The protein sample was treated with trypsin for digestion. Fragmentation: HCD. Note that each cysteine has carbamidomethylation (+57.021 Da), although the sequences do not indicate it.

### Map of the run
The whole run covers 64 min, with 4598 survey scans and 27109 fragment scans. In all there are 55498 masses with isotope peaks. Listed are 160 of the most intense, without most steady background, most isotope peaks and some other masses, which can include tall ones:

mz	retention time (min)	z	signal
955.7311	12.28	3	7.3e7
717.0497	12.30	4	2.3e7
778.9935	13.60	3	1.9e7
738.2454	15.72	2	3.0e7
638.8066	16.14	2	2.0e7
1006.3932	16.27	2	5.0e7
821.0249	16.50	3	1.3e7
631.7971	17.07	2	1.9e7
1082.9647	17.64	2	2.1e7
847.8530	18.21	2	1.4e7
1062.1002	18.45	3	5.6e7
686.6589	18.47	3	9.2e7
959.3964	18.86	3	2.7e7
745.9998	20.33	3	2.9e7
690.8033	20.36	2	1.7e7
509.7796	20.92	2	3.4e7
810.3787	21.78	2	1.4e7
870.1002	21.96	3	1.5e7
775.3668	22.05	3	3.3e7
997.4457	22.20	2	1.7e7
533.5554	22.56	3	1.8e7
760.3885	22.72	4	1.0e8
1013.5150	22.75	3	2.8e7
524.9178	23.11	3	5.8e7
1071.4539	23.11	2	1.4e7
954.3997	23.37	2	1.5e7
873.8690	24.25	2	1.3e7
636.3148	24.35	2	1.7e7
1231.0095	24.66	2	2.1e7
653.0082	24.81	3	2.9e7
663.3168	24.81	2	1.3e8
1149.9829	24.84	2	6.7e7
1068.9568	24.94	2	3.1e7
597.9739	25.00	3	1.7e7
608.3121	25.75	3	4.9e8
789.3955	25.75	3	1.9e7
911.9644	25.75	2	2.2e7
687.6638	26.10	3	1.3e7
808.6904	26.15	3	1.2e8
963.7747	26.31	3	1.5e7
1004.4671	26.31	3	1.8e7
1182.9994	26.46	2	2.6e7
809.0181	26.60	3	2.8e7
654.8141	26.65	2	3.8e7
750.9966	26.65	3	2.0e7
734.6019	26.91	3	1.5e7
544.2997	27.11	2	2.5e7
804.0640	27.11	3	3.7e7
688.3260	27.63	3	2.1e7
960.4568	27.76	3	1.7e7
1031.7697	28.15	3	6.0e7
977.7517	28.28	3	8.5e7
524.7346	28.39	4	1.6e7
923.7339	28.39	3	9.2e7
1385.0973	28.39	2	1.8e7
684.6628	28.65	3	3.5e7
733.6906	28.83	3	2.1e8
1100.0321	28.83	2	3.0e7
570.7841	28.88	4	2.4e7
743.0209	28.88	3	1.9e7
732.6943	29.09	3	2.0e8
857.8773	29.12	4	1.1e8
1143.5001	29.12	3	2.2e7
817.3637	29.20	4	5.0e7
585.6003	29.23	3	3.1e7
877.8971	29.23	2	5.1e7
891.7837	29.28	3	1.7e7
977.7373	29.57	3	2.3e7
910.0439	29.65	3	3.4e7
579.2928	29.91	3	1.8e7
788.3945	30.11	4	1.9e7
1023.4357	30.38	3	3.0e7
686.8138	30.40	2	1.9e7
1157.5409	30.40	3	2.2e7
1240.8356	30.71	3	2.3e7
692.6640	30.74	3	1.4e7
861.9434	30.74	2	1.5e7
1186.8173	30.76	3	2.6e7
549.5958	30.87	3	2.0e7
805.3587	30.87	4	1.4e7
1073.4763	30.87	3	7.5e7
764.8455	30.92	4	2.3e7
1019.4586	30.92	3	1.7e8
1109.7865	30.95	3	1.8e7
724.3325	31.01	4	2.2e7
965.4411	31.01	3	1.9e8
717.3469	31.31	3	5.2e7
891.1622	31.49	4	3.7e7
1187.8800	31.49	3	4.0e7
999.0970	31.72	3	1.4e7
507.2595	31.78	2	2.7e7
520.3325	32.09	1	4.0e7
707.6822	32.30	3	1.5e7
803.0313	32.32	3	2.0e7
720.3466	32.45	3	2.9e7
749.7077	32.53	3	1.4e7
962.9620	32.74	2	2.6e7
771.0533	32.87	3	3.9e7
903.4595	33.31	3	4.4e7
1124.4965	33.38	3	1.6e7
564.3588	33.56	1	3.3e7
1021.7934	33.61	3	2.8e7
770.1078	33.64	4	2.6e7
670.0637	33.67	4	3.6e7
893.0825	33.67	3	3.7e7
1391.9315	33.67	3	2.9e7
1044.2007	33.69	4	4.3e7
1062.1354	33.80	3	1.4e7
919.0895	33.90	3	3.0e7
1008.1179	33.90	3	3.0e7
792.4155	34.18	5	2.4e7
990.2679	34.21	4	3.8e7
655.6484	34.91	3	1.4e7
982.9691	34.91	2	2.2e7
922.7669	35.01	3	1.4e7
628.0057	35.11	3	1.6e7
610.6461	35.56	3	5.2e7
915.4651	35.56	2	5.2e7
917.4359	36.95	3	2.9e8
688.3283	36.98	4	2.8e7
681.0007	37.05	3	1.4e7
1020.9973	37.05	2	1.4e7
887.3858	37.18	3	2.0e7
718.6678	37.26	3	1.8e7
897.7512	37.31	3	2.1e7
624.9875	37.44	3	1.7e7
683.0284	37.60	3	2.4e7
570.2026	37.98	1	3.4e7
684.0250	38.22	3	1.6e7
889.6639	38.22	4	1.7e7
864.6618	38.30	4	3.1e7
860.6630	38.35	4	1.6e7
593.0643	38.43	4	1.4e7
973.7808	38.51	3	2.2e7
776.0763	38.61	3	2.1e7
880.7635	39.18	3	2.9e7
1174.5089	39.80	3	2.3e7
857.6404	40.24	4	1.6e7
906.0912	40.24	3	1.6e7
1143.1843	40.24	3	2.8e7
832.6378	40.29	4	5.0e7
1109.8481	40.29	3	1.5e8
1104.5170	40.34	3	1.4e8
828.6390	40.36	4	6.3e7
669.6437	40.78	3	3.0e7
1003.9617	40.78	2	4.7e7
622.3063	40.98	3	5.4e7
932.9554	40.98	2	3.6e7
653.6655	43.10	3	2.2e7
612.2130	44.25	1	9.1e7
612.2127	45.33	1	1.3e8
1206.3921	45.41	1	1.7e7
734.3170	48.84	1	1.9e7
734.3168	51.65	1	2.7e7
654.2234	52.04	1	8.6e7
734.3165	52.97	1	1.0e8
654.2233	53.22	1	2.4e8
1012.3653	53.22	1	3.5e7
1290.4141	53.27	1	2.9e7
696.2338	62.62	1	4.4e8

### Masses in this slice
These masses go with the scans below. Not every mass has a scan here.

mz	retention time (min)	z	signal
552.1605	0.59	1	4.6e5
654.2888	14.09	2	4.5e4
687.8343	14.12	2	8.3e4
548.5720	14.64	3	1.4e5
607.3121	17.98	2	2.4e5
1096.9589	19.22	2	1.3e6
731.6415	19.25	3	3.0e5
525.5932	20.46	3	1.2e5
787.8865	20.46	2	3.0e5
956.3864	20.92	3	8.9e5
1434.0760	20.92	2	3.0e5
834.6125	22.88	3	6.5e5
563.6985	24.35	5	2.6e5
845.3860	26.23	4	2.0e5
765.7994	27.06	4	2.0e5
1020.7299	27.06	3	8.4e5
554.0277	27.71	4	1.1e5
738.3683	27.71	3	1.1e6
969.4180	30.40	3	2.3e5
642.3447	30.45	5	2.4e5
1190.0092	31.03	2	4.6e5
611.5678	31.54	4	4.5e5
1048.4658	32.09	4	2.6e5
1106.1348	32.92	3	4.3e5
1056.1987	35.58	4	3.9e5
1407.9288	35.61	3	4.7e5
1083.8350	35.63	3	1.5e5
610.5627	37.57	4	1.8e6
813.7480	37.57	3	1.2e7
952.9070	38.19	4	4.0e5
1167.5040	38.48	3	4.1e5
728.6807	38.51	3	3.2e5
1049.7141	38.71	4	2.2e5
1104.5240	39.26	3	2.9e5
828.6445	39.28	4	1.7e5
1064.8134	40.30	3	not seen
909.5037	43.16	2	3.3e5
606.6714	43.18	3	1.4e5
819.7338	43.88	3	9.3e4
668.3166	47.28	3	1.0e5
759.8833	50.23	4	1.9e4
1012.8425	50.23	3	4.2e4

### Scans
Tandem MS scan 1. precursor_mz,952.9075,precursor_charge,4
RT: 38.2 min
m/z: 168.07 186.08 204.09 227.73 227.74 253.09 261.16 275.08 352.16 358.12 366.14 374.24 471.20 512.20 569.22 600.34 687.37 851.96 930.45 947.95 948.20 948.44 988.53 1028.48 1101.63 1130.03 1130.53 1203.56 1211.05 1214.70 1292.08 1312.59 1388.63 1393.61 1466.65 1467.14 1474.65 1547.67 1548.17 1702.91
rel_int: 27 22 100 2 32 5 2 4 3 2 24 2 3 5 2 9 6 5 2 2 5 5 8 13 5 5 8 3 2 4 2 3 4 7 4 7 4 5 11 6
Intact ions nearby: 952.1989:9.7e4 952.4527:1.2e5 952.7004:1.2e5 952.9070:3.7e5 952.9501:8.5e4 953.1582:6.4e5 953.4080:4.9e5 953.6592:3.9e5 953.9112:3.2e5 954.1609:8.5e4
Assignment: none found

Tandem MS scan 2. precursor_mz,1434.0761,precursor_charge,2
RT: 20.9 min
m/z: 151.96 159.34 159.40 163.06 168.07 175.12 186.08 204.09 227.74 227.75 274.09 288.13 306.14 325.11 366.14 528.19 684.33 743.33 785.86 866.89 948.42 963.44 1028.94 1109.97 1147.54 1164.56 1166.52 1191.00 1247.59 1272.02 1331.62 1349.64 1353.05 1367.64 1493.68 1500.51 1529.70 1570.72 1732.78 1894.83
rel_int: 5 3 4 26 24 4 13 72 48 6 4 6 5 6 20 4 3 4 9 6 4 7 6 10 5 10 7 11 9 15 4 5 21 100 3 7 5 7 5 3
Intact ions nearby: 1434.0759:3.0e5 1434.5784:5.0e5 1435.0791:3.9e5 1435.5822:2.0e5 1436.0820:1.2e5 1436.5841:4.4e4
Assignment: FGTVPNGSTER, glycosylated (about 1703 Da of glycan, composition uncertain) (prob. 0.90)
Labelled peaks:
| m/z | ion |
|---|---|
| 168.07 | HexNAc-2H2O oxonium |
| 175.12 | y1 |
| 186.08 | HexNAc-H2O oxonium |
| 204.09 | HexNAc oxonium |
| 288.13 | b3-H2O |
| 306.14 | b3 |
| 366.14 | HexHexNAc oxonium |
| 528.19 | Hex2HexNAc oxonium |
| 684.33 | Y1^2 |
| 743.33 | b8-NH3 |
| 785.86 | Y2^2 |
| 866.89 | Y3^2 |
| 1028.94 | Y5^2 |
| 1164.56 | Y0 |
| 1367.64 | Y1 |
| 1570.72 | Y2 |
| 1732.78 | Y3 |
| 1894.83 | Y4 |

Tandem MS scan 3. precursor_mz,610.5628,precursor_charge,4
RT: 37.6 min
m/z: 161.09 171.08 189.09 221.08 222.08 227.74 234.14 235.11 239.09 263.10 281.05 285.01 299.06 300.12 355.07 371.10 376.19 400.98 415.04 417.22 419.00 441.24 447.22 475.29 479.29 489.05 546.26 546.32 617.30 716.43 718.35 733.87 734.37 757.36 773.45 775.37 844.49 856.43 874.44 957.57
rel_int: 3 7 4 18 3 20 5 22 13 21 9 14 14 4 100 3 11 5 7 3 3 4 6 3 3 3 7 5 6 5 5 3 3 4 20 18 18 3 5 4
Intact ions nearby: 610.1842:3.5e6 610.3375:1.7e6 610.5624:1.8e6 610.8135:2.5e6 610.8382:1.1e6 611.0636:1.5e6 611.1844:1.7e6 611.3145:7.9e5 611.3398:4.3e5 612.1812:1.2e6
Assignment: STEPCAHLLISSIGVVGTAEQNR (prob. 0.90)
Labelled peaks:
| m/z | ion |
|---|---|
| 161.09 | a2 |
| 171.08 | b2-H2O |
| 189.09 | b2 |
| 300.12 | b3-H2O |
| 417.22 | y3 |
| 546.26 | y4 |
| 617.30 | y5 |
| 718.35 | y6 |
| 733.87 | b14^2 |
| 734.37 | b14^2+i |
| 757.36 | y7-H2O |
| 775.37 | y7 |
| 856.43 | y8-H2O |
| 874.44 | y8 |
Another precursor seems to contribute: DFLAGGIAAAVSK/2 at m/z 610.34, with y2 234.14, b2 263.10, b3 376.19, b4 447.22, y5 475.29, y6 546.32, y8 716.43, y9 773.45, y10 844.49, y11 957.57

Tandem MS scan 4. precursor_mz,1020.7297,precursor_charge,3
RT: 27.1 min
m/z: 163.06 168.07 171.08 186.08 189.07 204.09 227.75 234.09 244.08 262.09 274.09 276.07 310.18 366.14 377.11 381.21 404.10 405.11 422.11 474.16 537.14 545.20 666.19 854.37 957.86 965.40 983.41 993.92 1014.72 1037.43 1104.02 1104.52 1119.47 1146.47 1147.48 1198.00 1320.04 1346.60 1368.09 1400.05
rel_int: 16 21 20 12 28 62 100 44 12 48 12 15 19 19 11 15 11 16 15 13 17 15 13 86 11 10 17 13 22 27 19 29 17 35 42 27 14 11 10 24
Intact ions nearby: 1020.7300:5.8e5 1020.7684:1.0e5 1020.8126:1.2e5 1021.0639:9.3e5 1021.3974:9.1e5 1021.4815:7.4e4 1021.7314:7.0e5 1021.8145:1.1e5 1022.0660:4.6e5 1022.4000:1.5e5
Assignment: CTCDETGYSGATCHNSIYEPSCEAYK (prob. 0.99)
Labelled peaks:
| m/z | ion |
|---|---|
| 234.09 | a2 |
| 244.08 | b2-H2O |
| 262.09 | b2 |
| 276.07 | int. CD |
| 310.18 | y2 |
| 377.11 | int. TCD |
| 381.21 | y3 |
| 404.10 | b3-H2O |
| 405.11 | int. CDE |
| 422.11 | b3 |
| 474.16 | int. EPSC |
| 537.14 | b4 |
| 545.20 | int. PSCEA |
| 666.19 | b5 |
| 854.37 | y7 |
| 957.86 | b17^2 |
| 965.40 | y16^2 |
| 983.41 | y8 |
| 993.92 | y17^2 |
| 1014.72 | precursor-H2O^3 |
| 1037.43 | y18^2 |
| 1146.47 | y9 |
| 1147.48 | y20^2 |
| 1198.00 | y21^2 |
| 1320.04 | y23^2 |
| 1346.60 | y11 |
| 1400.05 | y24^2 |

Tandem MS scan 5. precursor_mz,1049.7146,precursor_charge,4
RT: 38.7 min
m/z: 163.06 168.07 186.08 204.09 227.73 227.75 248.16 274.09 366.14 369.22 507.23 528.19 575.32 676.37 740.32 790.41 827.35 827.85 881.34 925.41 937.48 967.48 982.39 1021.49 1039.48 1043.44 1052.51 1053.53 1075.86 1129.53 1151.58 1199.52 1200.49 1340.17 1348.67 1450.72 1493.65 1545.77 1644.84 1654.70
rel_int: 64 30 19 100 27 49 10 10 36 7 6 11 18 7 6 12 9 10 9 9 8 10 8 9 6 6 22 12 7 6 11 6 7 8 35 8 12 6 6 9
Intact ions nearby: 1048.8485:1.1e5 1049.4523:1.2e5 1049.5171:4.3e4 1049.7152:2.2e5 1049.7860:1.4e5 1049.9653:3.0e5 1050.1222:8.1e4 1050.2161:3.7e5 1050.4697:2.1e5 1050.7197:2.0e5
Assignment: no peptide assigned

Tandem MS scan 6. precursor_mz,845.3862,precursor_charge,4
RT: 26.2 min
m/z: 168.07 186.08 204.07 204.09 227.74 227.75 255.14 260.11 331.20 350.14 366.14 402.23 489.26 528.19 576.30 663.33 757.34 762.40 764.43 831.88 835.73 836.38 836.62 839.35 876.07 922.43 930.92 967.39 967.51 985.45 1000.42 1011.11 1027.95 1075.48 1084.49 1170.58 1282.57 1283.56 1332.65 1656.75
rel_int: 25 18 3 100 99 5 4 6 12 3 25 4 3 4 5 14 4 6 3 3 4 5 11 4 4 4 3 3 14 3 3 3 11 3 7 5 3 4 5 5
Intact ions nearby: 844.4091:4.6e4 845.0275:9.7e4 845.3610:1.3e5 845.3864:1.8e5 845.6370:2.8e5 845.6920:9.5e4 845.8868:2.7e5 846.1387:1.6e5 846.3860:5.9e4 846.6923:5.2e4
Assignment: EVTSAHTAEETTGSNHSSLDLTSTCVSSSAPSK (prob. 0.90)
Labelled peaks:
| m/z | ion |
|---|---|
| 331.20 | y3 |
| 402.23 | y4 |
| 489.26 | y5 |
| 576.30 | y6 |
| 663.33 | y7 |
| 762.40 | y8 |
| 922.43 | y9 |
| 1027.95 | b20^2 |
| 1075.48 | b21-H2O^2 |
| 1084.49 | b21^2 |
| 1282.57 | y25-H2O^2 |

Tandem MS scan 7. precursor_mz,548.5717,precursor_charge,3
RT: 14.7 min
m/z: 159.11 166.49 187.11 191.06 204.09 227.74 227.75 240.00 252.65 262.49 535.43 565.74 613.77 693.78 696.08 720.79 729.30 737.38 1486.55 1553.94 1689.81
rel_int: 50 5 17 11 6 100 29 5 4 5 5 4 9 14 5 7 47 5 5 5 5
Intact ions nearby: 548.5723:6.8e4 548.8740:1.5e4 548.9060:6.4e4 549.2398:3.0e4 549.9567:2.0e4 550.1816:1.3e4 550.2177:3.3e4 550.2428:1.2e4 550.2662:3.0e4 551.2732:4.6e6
Assignment: SVACTNCNGPAHNNK (prob. 0.90)
Labelled peaks:
| m/z | ion |
|---|---|
| 159.11 | a2 |
| 187.11 | b2 |
| 613.77 | y11^2 |
| 693.78 | y12^2 |
| 720.79 | y13-NH3^2 |
| 729.30 | y13^2 |

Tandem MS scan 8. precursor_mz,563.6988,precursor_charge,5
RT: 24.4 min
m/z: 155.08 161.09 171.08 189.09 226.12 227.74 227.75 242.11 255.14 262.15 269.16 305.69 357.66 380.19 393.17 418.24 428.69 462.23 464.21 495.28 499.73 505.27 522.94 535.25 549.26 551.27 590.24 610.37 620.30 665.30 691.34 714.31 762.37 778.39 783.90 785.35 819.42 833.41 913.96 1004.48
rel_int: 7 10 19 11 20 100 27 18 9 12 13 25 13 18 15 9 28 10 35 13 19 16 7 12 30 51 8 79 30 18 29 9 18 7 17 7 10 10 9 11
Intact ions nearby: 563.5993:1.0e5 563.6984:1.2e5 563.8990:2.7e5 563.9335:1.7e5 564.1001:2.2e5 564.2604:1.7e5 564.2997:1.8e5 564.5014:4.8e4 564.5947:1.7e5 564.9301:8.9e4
Assignment: STAPAASHPAGKPQPGPTTAPGPQPAGLPR (prob. 0.60)
Labelled peaks:
| m/z | ion |
|---|---|
| 161.09 | a2 |
| 171.08 | b2-H2O |
| 189.09 | b2 |
| 226.12 | int. PAG |
| 242.11 | b3-H2O |
| 255.14 | y2-NH3 |
| 305.69 | y6^2 |
| 380.19 | int. PQPG |
| 418.24 | y8^2 |
| 495.28 | y10^2 |
| 610.37 | y6 |
Another precursor seems to contribute: QQEEAQAAAAAASAESR/3 at m/z 563.60, with y2 262.15, y4 462.23, y5 549.26, y6 620.30, y7 691.34, b6 714.31, y8 762.37, b7 785.35, y9 833.41

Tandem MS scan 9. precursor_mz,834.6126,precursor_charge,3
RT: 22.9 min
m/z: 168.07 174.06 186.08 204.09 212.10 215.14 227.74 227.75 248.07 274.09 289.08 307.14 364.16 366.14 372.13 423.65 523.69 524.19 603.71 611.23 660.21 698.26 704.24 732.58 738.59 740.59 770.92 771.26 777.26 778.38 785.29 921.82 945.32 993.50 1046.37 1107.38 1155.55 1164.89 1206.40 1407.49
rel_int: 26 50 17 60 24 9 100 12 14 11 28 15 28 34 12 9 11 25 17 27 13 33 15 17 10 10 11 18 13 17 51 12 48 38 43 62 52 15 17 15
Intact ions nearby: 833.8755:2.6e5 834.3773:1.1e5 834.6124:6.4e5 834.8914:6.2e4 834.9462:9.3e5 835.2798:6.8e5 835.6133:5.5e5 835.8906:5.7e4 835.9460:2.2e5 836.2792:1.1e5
Assignment: [Acetyl]-MDPNCSCSTGGSCTCSSSCGCK (prob. 0.99)
Labelled peaks:
| m/z | ion |
|---|---|
| 174.06 | b1 |
| 212.10 | int. PN |
| 248.07 | int. CS |
| 289.08 | b2 |
| 307.14 | y2 |
| 364.16 | y3 |
| 372.13 | int. PNC |
| 523.69 | y9^2 |
| 524.19 | y4 |
| 603.71 | y10^2 |
| 611.23 | y5 |
| 660.21 | b5 |
| 698.26 | y6 |
| 704.24 | y13^2 |
| 738.59 | y20^3 |
| 785.29 | y7 |
| 921.82 | y17^2 |
| 945.32 | y8 |
| 1046.37 | y9 |
| 1107.38 | y20^2 |
| 1164.89 | y21^2 |
| 1206.40 | y10 |

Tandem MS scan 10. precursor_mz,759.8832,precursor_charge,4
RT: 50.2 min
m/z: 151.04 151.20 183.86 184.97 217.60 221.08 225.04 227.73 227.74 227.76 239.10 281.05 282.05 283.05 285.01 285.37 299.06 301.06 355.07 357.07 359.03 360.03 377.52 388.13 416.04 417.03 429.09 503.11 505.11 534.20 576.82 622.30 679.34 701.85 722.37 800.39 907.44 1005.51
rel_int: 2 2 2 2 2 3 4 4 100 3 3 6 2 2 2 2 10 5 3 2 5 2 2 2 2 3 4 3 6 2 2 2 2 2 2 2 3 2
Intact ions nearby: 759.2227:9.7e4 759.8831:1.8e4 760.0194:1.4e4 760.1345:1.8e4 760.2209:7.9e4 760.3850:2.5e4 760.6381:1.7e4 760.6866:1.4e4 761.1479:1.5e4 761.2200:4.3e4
Assignment: SPSQSSLPAVVVETFSATVNGAVEGSTTTGR (prob. 0.60)
Labelled peaks:
| m/z | ion |
|---|---|
| 622.30 | y6 |
| 679.34 | y7 |
| 701.85 | y15-H2O^2 |
| 907.44 | y9 |

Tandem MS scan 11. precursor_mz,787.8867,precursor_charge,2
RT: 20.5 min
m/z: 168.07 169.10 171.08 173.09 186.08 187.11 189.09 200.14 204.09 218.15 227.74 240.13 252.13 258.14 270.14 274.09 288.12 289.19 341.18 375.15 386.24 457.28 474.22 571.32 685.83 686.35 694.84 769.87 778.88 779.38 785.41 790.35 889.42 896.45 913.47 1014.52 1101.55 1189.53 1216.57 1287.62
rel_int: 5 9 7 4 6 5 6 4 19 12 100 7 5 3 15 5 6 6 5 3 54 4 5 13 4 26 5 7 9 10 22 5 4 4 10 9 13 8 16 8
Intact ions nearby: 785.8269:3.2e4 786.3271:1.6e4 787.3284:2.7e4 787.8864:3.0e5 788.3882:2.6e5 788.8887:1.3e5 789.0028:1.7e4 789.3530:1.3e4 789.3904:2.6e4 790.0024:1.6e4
Assignment: VSTADSTQVDGGAPAAK (prob. 0.99)
Labelled peaks:
| m/z | ion |
|---|---|
| 169.10 | b2-H2O |
| 171.08 | int. ST-H2O |
| 173.09 | int. TA |
| 187.11 | b2 |
| 189.09 | int. ST |
| 200.14 | y2-H2O |
| 218.15 | y2 |
| 240.13 | int. APA |
| 270.14 | b3-H2O |
| 288.12 | int. TAD |
| 289.19 | y3 |
| 341.18 | b4-H2O |
| 375.15 | int. STAD |
| 386.24 | y4 |
| 457.28 | y5 |
| 474.22 | b5 |
| 571.32 | y7 |
| 685.83 | y15-H2O^2 |
| 686.35 | y8 |
| 694.84 | y15^2 |
| 778.88 | precursor-H2O^2 |
| 779.38 | precursor-NH3^2 |
| 785.41 | y9 |
| 790.35 | b8 |
| 889.42 | b9 |
| 896.45 | y10-NH3 |
| 913.47 | y10 |
| 1014.52 | y11 |
| 1101.55 | y12 |
| 1189.53 | b13 |
| 1216.57 | y13 |
| 1287.62 | y14 |

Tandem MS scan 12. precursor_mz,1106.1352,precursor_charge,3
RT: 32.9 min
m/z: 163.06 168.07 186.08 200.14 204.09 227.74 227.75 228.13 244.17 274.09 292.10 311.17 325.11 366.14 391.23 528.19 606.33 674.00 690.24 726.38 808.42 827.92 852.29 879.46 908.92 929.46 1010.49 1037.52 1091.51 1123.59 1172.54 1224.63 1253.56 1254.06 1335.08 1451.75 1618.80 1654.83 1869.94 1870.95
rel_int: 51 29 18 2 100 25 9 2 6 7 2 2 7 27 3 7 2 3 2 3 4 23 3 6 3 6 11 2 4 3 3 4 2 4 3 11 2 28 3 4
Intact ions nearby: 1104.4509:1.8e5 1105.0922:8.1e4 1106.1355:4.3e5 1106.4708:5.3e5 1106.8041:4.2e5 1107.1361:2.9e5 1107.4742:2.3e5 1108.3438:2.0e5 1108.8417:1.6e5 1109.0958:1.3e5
Assignment: NLTLMATTSQFPK plus an N-glycan near 1865 Da; its composition is open (prob. 0.90)
Labelled peaks:
| m/z | ion |
|---|---|
| 168.07 | HexNAc-2H2O oxonium |
| 186.08 | HexNAc-H2O oxonium |
| 200.14 | a2 |
| 204.09 | HexNAc oxonium |
| 228.13 | b2 |
| 244.17 | y2 |
| 311.17 | b3-H2O |
| 366.14 | HexHexNAc oxonium |
| 391.23 | y3 |
| 528.19 | Hex2HexNAc oxonium |
| 606.33 | y5 |
| 674.00 | Y3^3 |
| 726.38 | Y0^2 |
| 808.42 | y7 |
| 827.92 | Y1^2 |
| 879.46 | y8 |
| 929.46 | Y2^2 |
| 1010.49 | y9 |
| 1091.51 | Y4^2 |
| 1123.59 | y10 |
| 1172.54 | Y5^2 |
| 1224.63 | y11 |
| 1451.75 | Y0 |
| 1654.83 | Y1 |

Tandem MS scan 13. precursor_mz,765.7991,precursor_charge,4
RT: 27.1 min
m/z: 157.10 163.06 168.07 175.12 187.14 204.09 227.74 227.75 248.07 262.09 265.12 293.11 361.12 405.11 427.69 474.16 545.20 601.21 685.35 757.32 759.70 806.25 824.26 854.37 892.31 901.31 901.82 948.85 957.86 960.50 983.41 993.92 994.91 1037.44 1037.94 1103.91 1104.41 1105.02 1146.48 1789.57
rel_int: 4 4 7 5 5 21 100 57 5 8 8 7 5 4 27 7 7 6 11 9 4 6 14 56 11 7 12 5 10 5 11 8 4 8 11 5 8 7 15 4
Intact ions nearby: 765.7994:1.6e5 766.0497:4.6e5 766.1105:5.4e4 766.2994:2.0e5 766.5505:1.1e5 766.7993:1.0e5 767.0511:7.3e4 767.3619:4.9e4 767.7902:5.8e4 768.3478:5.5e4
Same neutral mass as scan 4, in a different charge state and at about the same time. The peaks in common include that scan's b2, b17^2, y7, y8, y9, y17^2 and y18^2.
Assignment: CTCDETGYSGATCHNSIYEPSCEAYK (prob. 0.90)
Labelled peaks:
| m/z | ion |
|---|---|
| 262.09 | b2 |
| 361.12 | int. CEA |
| 405.11 | int. CDE |
| 427.69 | y7^2 |
| 474.16 | int. EPSC |
| 545.20 | int. PSCEA |
| 757.32 | y6 |
| 806.25 | b7-H2O |
| 824.26 | b7 |
| 854.37 | y7 |
| 892.31 | b16-H2O^2 |
| 901.31 | b16^2 |
| 901.82 | b16^2+i |
| 948.85 | b17-H2O^2 |
| 957.86 | b17^2 |
| 983.41 | y8 |
| 993.92 | y17^2 |
| 1037.44 | y18^2 |
| 1037.94 | y18^2+i |
| 1103.91 | b19^2 |
| 1104.41 | b19^2+i |
| 1146.48 | y9 |

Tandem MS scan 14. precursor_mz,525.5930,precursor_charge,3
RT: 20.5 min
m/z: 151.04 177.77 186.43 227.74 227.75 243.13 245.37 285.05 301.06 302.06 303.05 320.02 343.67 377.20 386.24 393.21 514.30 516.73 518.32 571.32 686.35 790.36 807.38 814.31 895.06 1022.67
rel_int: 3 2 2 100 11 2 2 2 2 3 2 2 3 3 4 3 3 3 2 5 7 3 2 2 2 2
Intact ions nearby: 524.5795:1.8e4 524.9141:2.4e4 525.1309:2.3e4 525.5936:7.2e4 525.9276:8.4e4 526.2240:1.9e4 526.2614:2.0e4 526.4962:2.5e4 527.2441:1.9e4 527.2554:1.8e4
The same neutral mass as scan 11, in a different charge state and at about the same time. The peaks in common include that scan's b8, y4, y7 and y8.
Assignment: VSTADSTQVDGGAPAAK (prob. 0.90)
Labelled peaks:
| m/z | ion |
|---|---|
| 343.67 | y8^2 |
| 386.24 | y4 |
| 393.21 | y9^2 |
| 514.30 | y6 |
| 571.32 | y7 |
| 686.35 | y8 |
| 790.36 | b8 |

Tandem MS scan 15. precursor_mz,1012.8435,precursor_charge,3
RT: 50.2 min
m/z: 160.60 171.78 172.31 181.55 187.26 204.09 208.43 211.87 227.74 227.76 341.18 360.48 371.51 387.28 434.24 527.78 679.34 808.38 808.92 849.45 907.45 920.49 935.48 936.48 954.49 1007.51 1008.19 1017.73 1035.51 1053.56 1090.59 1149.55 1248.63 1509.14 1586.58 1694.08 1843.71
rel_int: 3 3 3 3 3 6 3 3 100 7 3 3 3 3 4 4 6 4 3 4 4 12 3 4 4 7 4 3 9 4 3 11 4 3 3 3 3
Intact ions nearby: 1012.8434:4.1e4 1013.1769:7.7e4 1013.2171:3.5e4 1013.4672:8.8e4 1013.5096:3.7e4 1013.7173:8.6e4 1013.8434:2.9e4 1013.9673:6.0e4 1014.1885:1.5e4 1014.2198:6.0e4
Assignment: SPSQSSLPAVVVETFSATVNGAVEGSTTTGR (prob. 0.90)
Labelled peaks:
| m/z | ion |
|---|---|
| 434.24 | y4 |
| 679.34 | y7 |
| 808.38 | y8 |
| 907.45 | y9 |
| 936.48 | b10-H2O |
| 954.49 | b10 |
| 1035.51 | y11 |
| 1053.56 | b11 |
| 1149.55 | y12 |
| 1248.63 | y13 |

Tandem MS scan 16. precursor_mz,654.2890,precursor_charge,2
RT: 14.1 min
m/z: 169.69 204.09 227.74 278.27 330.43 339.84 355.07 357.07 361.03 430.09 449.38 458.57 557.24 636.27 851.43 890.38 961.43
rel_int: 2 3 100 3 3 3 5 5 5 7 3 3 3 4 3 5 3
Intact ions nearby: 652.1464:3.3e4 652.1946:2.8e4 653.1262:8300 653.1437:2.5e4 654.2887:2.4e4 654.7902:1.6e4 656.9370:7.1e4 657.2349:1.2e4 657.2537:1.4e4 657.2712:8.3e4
Assignment: ASTSAGGAEQADDK (prob. 0.60)
Labelled peaks:
| m/z | ion |
|---|---|
| 890.38 | y9 |
| 961.43 | y10 |

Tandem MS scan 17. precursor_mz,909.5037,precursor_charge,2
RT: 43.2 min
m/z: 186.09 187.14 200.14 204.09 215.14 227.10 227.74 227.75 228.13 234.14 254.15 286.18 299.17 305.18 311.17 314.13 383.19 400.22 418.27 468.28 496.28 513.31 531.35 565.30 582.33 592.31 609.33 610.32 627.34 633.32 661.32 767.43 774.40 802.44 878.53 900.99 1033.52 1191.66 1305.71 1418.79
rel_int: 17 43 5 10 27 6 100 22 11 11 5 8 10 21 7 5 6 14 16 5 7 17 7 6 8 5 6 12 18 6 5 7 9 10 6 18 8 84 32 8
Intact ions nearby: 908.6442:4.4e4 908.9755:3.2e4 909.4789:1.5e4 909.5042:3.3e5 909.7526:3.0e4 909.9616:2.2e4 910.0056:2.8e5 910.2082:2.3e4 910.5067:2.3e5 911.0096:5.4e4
Assignment: TLANLNPESSLFIIASK (prob. 0.99)
Labelled peaks:
| m/z | ion |
|---|---|
| 186.09 | int. AN |
| 187.14 | a2 |
| 200.14 | int. NL-CO |
| 215.14 | b2 |
| 227.10 | int. PE |
| 228.13 | int. NL |
| 234.14 | y2 |
| 286.18 | b3 |
| 299.17 | int. LAN |
| 305.18 | y3 |
| 314.13 | int. PES |
| 383.19 | b4-NH3 |
| 400.22 | b4 |
| 418.27 | y4 |
| 496.28 | b5-NH3 |
| 513.31 | b5 |
| 531.35 | y5 |
| 609.33 | b6-H2O |
| 610.32 | b6-NH3 |
| 627.34 | b6 |
| 661.32 | int. PESSLF |
| 802.44 | y15^2 |
| 878.53 | y8 |
| 900.99 | precursor-NH3^2 |
| 1191.66 | y11 |
| 1305.71 | y12 |
| 1418.79 | y13 |

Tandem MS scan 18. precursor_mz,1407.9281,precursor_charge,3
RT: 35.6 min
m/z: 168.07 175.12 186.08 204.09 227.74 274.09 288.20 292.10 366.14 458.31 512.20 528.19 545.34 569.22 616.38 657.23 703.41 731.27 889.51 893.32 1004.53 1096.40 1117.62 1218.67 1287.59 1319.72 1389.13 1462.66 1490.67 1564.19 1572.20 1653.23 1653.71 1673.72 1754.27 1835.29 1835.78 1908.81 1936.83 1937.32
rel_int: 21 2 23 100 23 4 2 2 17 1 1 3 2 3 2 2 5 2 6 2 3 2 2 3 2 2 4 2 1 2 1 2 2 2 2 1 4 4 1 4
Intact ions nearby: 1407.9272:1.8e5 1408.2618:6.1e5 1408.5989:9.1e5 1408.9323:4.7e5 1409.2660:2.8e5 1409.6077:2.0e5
Assignment: DEDGGTYTCAANTTLDSVSASAVLR plus an N-glycan near 1648 Da; its composition is open (prob. 0.90)
Labelled peaks:
| m/z | ion |
|---|---|
| 168.07 | HexNAc-2H2O oxonium |
| 175.12 | y1 |
| 186.08 | HexNAc-H2O oxonium |
| 204.09 | HexNAc oxonium |
| 288.20 | y2 |
| 366.14 | HexHexNAc oxonium |
| 458.31 | y4 |
| 512.20 | HexHexNAcFuc oxonium |
| 528.19 | Hex2HexNAc oxonium |
| 545.34 | y5 |
| 616.38 | y6 |
| 703.41 | y7 |
| 889.51 | y9 |
| 1004.53 | y10 |
| 1117.62 | y11 |
| 1218.67 | y12 |
| 1287.59 | Y0^2 |
| 1319.72 | y13 |
| 1389.13 | Y1^2 |
| 1490.67 | Y2^2 |

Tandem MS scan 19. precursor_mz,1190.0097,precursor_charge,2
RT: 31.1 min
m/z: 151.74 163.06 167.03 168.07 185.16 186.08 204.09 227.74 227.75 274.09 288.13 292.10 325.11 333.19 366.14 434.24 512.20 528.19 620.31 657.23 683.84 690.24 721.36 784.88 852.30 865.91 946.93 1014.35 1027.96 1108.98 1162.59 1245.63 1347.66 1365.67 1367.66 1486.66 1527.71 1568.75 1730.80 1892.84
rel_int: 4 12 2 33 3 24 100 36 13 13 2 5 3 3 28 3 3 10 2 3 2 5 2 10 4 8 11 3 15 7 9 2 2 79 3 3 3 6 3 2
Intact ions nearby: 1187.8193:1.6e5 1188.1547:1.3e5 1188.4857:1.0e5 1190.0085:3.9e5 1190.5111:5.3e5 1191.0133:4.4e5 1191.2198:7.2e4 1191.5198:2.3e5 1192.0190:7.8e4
Assignment: VINDTWTWK with an N-glycan of about 1216 Da, composition not settled (prob. 0.90)
Labelled peaks:
| m/z | ion |
|---|---|
| 168.07 | HexNAc-2H2O oxonium |
| 185.16 | a2 |
| 186.08 | HexNAc-H2O oxonium |
| 204.09 | HexNAc oxonium |
| 288.13 | int. TW |
| 333.19 | y2 |
| 366.14 | HexHexNAc oxonium |
| 434.24 | y3 |
| 528.19 | Hex2HexNAc oxonium |
| 620.31 | y4 |
| 721.36 | y5 |
| 784.88 | Y2^2 |
| 865.91 | Y3^2 |
| 946.93 | Y4^2 |
| 1027.96 | Y5^2 |
| 1162.59 | Y0 |
| 1365.67 | Y1 |
| 1568.75 | Y2 |
| 1730.80 | Y3 |
| 1892.84 | Y4 |

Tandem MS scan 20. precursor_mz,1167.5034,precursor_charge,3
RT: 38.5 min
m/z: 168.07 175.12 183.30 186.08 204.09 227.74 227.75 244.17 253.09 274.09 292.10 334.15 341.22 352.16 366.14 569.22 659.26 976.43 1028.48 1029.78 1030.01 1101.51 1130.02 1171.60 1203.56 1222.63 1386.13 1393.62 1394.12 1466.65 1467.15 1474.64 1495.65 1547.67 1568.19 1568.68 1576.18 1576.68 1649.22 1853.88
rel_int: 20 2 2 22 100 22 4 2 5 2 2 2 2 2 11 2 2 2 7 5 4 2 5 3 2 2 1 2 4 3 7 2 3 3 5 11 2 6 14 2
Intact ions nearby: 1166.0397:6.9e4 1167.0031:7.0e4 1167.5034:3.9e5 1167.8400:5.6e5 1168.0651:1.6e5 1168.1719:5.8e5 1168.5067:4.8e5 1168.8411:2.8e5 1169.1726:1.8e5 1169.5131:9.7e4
Assignment: HDVFCGFLLCTNLTR plus an N-glycan near 1648 Da; its composition is open (prob. 0.90)
Labelled peaks:
| m/z | ion |
|---|---|
| 168.07 | HexNAc-2H2O oxonium |
| 175.12 | y1 |
| 186.08 | HexNAc-H2O oxonium |
| 204.09 | HexNAc oxonium |
| 253.09 | b2 |
| 334.15 | b3-H2O |
| 352.16 | b3 |
| 366.14 | HexHexNAc oxonium |
| 659.26 | b5 |
| 976.43 | b8 |
| 1028.48 | Y1^2 |
| 1101.51 | Y1+Fuc^2 |
| 1130.02 | Y2^2 |

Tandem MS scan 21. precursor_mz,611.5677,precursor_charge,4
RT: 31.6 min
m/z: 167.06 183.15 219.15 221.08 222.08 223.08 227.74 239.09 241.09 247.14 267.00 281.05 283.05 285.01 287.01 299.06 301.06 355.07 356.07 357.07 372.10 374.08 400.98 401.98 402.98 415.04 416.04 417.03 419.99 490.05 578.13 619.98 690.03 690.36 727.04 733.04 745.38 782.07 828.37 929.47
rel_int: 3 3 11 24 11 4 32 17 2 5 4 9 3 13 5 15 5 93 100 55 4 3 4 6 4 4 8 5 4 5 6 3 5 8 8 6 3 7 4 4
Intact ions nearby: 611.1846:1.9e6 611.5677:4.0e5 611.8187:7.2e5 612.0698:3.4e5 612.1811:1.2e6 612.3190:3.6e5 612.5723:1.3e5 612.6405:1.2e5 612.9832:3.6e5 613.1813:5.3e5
Assignment: VFEPLPHENKPLTLSSYQTDK (prob. 0.90)
Labelled peaks:
| m/z | ion |
|---|---|
| 219.15 | a2 |
| 247.14 | b2 |
| 619.98 | y16^3 |
| 690.03 | y18^3 |
| 690.36 | y18^3+i |
| 733.04 | y19^3 |
| 782.07 | y20^3 |
| 828.37 | y7 |
| 929.47 | y16^2 |

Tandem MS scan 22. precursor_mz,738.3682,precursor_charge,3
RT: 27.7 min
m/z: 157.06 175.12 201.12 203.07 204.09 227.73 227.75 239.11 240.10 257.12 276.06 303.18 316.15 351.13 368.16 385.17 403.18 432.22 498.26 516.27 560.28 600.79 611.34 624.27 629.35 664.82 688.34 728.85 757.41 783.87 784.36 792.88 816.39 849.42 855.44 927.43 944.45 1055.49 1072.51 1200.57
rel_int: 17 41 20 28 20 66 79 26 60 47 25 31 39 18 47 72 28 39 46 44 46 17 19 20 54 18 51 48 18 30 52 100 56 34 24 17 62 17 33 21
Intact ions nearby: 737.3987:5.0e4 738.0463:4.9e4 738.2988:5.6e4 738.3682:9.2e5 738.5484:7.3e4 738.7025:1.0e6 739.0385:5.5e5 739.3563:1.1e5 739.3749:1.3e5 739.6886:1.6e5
Assignment: SDLSLIQQQQQQQQQEQR (prob. 0.99)
Labelled peaks:
| m/z | ion |
|---|---|
| 175.12 | y1 |
| 201.12 | int. LS |
| 203.07 | b2 |
| 257.12 | int. QQ |
| 303.18 | y2 |
| 316.15 | b3 |
| 385.17 | b4-H2O |
| 403.18 | b4 |
| 432.22 | y3 |
| 498.26 | b5-H2O |
| 516.27 | b5 |
| 560.28 | y4 |
| 600.79 | y9^2 |
| 611.34 | b6-H2O |
| 629.35 | b6 |
| 664.82 | y10^2 |
| 688.34 | y5 |
| 728.85 | y11^2 |
| 757.41 | b7 |
| 783.87 | y12-H2O^2 |
| 784.36 | y12-NH3^2 |
| 792.88 | y12^2 |
| 816.39 | y6 |
| 849.42 | y13^2 |
| 927.43 | y7-NH3 |
| 944.45 | y7 |
| 1055.49 | y8-NH3 |
| 1072.51 | y8 |
| 1200.57 | y9 |

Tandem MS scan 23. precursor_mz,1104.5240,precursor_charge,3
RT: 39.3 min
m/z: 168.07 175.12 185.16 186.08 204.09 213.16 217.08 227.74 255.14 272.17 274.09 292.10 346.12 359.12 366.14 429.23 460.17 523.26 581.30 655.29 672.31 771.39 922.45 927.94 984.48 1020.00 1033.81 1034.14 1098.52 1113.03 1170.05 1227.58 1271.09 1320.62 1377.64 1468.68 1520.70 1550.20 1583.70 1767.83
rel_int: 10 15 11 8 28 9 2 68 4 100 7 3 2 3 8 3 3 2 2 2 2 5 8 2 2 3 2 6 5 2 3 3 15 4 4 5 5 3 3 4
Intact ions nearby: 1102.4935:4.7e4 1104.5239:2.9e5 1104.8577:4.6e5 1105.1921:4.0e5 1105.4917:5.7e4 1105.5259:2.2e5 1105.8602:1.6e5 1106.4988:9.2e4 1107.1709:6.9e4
Assignment: LVTDENVSDNWAIDSSAVSDWNVGRPPDPR (prob. 0.90)
Labelled peaks:
| m/z | ion |
|---|---|
| 175.12 | y1 |
| 185.16 | a2 |
| 213.16 | b2 |
| 217.08 | int. TD |
| 255.14 | y2-NH3 |
| 272.17 | y2 |
| 346.12 | int. TDE |
| 359.12 | int. DEN |
| 429.23 | b4 |
| 460.17 | int. TDEN |
| 581.30 | y5 |
| 655.29 | b6-NH3 |
| 672.31 | b6 |
| 771.39 | b7 |
| 927.94 | y17^2 |
| 984.48 | y18^2 |
| 1020.00 | y19^2 |
| 1033.81 | y28^3 |
| 1034.14 | y28^3+i |
| 1098.52 | precursor-H2O^3 |
| 1113.03 | y20^2 |
| 1170.05 | y21^2 |
| 1227.58 | y22^2 |
| 1271.09 | y23^2 |
| 1320.62 | y24^2 |
| 1377.64 | y25^2 |
| 1520.70 | b28^2 |
| 1550.20 | y28^2 |

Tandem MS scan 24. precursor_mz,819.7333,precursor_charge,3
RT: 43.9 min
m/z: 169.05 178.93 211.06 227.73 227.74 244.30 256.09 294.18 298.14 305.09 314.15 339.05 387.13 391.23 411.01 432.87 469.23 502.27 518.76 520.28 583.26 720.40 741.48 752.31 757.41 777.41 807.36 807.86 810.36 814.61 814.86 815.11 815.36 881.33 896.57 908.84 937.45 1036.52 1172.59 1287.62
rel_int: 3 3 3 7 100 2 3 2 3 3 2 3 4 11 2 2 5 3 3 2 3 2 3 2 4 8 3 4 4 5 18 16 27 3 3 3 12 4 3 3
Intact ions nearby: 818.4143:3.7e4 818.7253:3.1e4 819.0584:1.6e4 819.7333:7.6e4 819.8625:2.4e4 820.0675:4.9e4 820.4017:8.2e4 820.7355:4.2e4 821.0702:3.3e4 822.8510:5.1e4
Assignment: ISSLDQLVEGESYVCGSIEPFK (prob. 0.90)
Labelled peaks:
| m/z | ion |
|---|---|
| 294.18 | y2 |
| 391.23 | y3 |
| 469.23 | y8^2 |
| 502.27 | y4-H2O |
| 518.76 | y9^2 |
| 520.28 | y4 |
| 720.40 | y6 |
| 757.41 | b7 |
| 777.41 | y7 |
| 937.45 | y8 |
| 1036.52 | y9 |

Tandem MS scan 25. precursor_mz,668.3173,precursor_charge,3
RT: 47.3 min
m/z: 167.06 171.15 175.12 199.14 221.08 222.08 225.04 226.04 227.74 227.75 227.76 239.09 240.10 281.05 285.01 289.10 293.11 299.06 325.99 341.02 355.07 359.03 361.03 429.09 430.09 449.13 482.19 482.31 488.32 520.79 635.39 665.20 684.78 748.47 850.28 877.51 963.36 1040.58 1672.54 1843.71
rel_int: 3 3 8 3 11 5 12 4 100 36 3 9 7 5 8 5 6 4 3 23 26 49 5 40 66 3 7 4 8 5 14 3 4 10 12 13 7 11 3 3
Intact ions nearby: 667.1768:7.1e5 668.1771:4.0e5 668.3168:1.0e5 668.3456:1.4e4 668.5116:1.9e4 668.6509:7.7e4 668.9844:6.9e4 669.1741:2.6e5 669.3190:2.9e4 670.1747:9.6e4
Assignment: CQCTDGQIYEIFSLIR (prob. 0.99)
Labelled peaks:
| m/z | ion |
|---|---|
| 175.12 | y1 |
| 289.10 | b2 |
| 449.13 | b3 |
| 488.32 | y4 |
| 520.79 | y8^2 |
| 635.39 | y5 |
| 665.20 | b5 |
| 748.47 | y6 |
| 850.28 | b7 |
| 877.51 | y7 |
| 963.36 | b8 |
| 1040.58 | y8 |

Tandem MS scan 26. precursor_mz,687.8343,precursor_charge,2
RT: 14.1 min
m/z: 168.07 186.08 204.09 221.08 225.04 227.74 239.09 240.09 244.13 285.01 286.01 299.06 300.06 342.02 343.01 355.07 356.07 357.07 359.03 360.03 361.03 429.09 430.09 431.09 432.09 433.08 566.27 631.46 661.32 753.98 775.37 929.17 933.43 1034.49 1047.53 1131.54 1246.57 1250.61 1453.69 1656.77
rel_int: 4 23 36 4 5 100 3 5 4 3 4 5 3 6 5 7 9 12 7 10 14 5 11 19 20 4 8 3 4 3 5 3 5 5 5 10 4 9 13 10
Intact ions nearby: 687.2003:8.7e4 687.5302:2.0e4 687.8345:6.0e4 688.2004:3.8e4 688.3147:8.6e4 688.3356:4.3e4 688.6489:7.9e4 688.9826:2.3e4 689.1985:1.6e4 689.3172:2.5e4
Assignment: KDPTSANSTGPSGR (prob. 0.90)
Labelled peaks:
| m/z | ion |
|---|---|
| 244.13 | b2 |
| 566.27 | y12^2 |
| 661.32 | y7 |
| 775.37 | y8 |
| 933.43 | y10 |
| 1034.49 | y11 |
| 1131.54 | y12 |
| 1246.57 | y13 |

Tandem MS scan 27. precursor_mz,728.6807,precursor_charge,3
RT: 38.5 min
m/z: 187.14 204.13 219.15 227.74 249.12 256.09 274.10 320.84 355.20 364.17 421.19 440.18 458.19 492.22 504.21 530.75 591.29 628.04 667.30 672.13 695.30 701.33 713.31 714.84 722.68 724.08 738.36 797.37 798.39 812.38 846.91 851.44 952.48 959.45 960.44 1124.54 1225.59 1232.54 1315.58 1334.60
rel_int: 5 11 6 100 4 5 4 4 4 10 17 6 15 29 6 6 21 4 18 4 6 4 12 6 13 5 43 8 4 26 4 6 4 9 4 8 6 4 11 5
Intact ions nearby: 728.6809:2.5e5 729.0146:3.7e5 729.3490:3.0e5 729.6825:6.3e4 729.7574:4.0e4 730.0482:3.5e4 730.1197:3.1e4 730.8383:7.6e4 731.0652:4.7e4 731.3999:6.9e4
Assignment: unassigned

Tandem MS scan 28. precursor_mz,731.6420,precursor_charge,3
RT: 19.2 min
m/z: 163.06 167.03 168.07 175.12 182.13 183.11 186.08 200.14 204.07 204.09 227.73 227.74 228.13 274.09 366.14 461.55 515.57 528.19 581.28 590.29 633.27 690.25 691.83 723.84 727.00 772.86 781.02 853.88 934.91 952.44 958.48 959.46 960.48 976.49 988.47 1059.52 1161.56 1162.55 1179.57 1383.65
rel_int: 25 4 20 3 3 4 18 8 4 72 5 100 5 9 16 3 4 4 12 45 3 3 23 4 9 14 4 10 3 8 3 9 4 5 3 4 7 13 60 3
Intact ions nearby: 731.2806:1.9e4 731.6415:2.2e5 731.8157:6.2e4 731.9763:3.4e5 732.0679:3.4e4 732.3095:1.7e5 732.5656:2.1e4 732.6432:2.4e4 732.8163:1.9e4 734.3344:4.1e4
Assignment: QVVENMTR carrying about 1216 Da of N-glycan of unsettled composition (prob. 0.90)
Labelled peaks:
| m/z | ion |
|---|---|
| 168.07 | HexNAc-2H2O oxonium |
| 175.12 | y1 |
| 186.08 | HexNAc-H2O oxonium |
| 200.14 | a2 |
| 204.09 | HexNAc oxonium |
| 228.13 | b2 |
| 366.14 | HexHexNAc oxonium |
| 461.55 | Y2^3 |
| 515.57 | Y3^3 |
| 528.19 | Hex2HexNAc oxonium |
| 590.29 | Y1^2 |
| 633.27 | y5-NH3 |
| 691.83 | Y2^2 |
| 772.86 | Y3^2 |
| 853.88 | Y4^2 |
| 934.91 | Y5^2 |
| 976.49 | Y0 |
| 1179.57 | Y1 |

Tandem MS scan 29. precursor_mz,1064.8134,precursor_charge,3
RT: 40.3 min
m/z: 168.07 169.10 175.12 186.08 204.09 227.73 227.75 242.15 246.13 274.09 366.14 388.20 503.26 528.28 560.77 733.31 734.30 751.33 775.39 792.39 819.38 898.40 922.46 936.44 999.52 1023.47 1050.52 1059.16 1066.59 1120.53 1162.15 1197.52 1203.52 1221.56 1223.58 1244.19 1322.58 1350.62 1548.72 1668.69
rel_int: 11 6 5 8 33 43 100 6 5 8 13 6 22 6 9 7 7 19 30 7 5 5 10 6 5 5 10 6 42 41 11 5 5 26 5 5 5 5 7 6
Assignment: SGSEYNLPAFMSLCSPTETPSGSSTTPSSGR (prob. 0.90)
Labelled peaks:
| m/z | ion |
|---|---|
| 175.12 | y1 |
| 388.20 | y4-H2O |
| 503.26 | y5 |
| 560.77 | y12^2 |
| 733.31 | b7-H2O |
| 734.30 | b7-NH3 |
| 751.33 | b7 |
| 792.39 | y8 |
| 898.40 | y18^2 |
| 936.44 | y10 |
| 1023.47 | y11 |
| 1120.53 | y12 |
| 1197.52 | b11 |
| 1221.56 | y13 |
| 1350.62 | y14 |
| 1548.72 | y16 |

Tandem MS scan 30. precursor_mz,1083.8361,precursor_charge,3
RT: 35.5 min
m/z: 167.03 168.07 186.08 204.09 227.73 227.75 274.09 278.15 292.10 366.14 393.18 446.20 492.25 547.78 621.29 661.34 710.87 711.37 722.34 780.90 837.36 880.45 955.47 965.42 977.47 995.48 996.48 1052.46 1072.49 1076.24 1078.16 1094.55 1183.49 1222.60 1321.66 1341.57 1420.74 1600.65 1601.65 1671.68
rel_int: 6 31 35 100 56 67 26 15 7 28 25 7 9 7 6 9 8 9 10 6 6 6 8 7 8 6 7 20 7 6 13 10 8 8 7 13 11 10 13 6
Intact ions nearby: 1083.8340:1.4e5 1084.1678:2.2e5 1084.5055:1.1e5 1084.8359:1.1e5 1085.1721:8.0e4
Assignment: QPPSAQTGLDVQVVSAAGDSGTMSQDTEVDMK (prob. 0.99)
Labelled peaks:
| m/z | ion |
|---|---|
| 278.15 | y2 |
| 393.18 | y3 |
| 492.25 | y4 |
| 621.29 | y5 |
| 722.34 | y6 |
| 837.36 | y7 |
| 880.45 | b9 |
| 965.42 | y8 |
| 977.47 | b10-H2O |
| 995.48 | b10 |
| 996.48 | b10+i |
| 1052.46 | y9 |
| 1078.16 | precursor-NH3^3 |
| 1094.55 | b11 |
| 1183.49 | y10 |
| 1222.60 | b12 |
| 1321.66 | b13 |
| 1341.57 | y12 |
| 1420.74 | b14 |
| 1600.65 | y15 |
| 1601.65 | y15+i |
| 1671.68 | y16 |

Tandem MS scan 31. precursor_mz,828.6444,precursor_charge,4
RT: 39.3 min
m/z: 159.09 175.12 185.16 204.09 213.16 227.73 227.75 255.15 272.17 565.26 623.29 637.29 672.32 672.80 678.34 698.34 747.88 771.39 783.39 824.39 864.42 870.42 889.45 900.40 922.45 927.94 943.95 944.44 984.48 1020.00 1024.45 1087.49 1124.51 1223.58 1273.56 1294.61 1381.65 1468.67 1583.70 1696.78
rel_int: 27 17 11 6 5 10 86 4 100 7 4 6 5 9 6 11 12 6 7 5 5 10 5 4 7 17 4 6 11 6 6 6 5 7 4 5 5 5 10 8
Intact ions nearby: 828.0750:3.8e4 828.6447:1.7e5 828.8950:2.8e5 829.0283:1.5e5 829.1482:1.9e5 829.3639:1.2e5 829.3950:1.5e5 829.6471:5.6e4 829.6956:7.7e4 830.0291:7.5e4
The same neutral mass as scan 23, in a different charge state and at about the same time. Shared peaks include that scan's b2, b6, b7, y1, y2, y17^2, y18^2 and y19^2.
Assignment: LVTDENVSDNWAIDSSAVSDWNVGRPPDPR (prob. 0.90)
Labelled peaks:
| m/z | ion |
|---|---|
| 159.09 | W immonium |
| 175.12 | y1 |
| 185.16 | a2 |
| 213.16 | b2 |
| 255.15 | y2-NH3 |
| 272.17 | y2 |
| 672.32 | b6 |
| 698.34 | y12^2 |
| 747.88 | y13^2 |
| 771.39 | b7 |
| 783.39 | y14^2 |
| 824.39 | precursor-NH3^4 |
| 870.42 | y16^2 |
| 927.94 | y17^2 |
| 984.48 | y18^2 |
| 1020.00 | y19^2 |
| 1087.49 | b10 |
| 1273.56 | b11 |

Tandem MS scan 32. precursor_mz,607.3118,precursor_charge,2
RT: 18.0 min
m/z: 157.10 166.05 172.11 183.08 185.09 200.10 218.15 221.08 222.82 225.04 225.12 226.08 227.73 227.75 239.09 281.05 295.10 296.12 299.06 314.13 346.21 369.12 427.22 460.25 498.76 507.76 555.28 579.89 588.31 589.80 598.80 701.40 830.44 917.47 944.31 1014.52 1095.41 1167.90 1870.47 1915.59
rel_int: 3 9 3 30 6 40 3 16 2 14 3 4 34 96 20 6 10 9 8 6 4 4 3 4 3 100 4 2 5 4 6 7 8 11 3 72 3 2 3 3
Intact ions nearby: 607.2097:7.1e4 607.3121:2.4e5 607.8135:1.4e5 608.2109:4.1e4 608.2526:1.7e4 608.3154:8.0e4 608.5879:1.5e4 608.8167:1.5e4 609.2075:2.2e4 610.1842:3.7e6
Assignment: AQPSEIQNQAK (prob. 0.99)
Labelled peaks:
| m/z | ion |
|---|---|
| 157.10 | int. PS-CO |
| 172.11 | a2 |
| 183.08 | b2-NH3 |
| 185.09 | int. PS |
| 200.10 | b2 |
| 218.15 | y2 |
| 296.12 | int. PSE-H2O |
| 314.13 | int. PSE |
| 346.21 | y3 |
| 427.22 | int. PSEI |
| 460.25 | y4 |
| 498.76 | y9-H2O^2 |
| 507.76 | y9^2 |
| 588.31 | y5 |
| 598.80 | precursor-NH3^2 |
| 701.40 | y6 |
| 830.44 | y7 |
| 917.47 | y8 |
| 1014.52 | y9 |

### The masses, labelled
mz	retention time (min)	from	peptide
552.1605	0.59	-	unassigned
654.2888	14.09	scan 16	ASTSAGGAEQADDK (uncertain)
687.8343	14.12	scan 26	KDPTSANSTGPSGR
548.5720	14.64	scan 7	SVACTNCNGPAHNNK
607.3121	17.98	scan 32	AQPSEIQNQAK
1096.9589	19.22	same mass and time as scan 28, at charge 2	QVVENMTR plus an N-glycan near 1216 Da; its composition is open
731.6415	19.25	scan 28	QVVENMTR, glycosylated (about 1216 Da of glycan, composition uncertain)
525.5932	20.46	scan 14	VSTADSTQVDGGAPAAK
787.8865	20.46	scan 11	VSTADSTQVDGGAPAAK
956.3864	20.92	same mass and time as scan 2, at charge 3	FGTVPNGSTER with an N-glycan of about 1703 Da, composition not settled
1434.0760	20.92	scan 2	FGTVPNGSTER carrying about 1703 Da of N-glycan of unsettled composition
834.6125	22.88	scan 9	[Acetyl]-MDPNCSCSTGGSCTCSSSCGCK
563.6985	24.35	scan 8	STAPAASHPAGKPQPGPTTAPGPQPAGLPR (uncertain)
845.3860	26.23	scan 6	EVTSAHTAEETTGSNHSSLDLTSTCVSSSAPSK
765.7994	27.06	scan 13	CTCDETGYSGATCHNSIYEPSCEAYK
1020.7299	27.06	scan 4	CTCDETGYSGATCHNSIYEPSCEAYK
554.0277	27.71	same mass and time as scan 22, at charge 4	SDLSLIQQQQQQQQQEQR
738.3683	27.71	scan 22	SDLSLIQQQQQQQQQEQR
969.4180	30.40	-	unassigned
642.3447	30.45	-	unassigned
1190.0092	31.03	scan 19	VINDTWTWK plus an N-glycan near 1216 Da; its composition is open
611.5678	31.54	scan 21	VFEPLPHENKPLTLSSYQTDK
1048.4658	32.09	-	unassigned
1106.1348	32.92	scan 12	NLTLMATTSQFPK with an N-glycan of about 1865 Da, composition not settled
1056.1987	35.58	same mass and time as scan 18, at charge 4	DEDGGTYTCAANTTLDSVSASAVLR carrying about 1648 Da of N-glycan of unsettled composition
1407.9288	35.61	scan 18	DEDGGTYTCAANTTLDSVSASAVLR with an N-glycan of about 1648 Da, composition not settled
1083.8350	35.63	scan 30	QPPSAQTGLDVQVVSAAGDSGTMSQDTEVDMK
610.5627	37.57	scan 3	STEPCAHLLISSIGVVGTAEQNR
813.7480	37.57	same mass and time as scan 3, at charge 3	STEPCAHLLISSIGVVGTAEQNR
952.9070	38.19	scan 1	unassigned
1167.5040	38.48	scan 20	HDVFCGFLLCTNLTR, glycosylated (about 1648 Da of glycan, composition uncertain)
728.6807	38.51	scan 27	unassigned
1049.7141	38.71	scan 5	unassigned
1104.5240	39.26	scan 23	LVTDENVSDNWAIDSSAVSDWNVGRPPDPR
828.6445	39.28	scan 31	LVTDENVSDNWAIDSSAVSDWNVGRPPDPR
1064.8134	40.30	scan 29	SGSEYNLPAFMSLCSPTETPSGSSTTPSSGR
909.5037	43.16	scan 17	TLANLNPESSLFIIASK
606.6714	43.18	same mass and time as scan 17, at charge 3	TLANLNPESSLFIIASK
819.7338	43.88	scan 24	ISSLDQLVEGESYVCGSIEPFK
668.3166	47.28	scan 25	CQCTDGQIYEIFSLIR
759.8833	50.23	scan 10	SPSQSSLPAVVVETFSATVNGAVEGSTTTGR (uncertain)
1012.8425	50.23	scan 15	SPSQSSLPAVVVETFSATVNGAVEGSTTTGR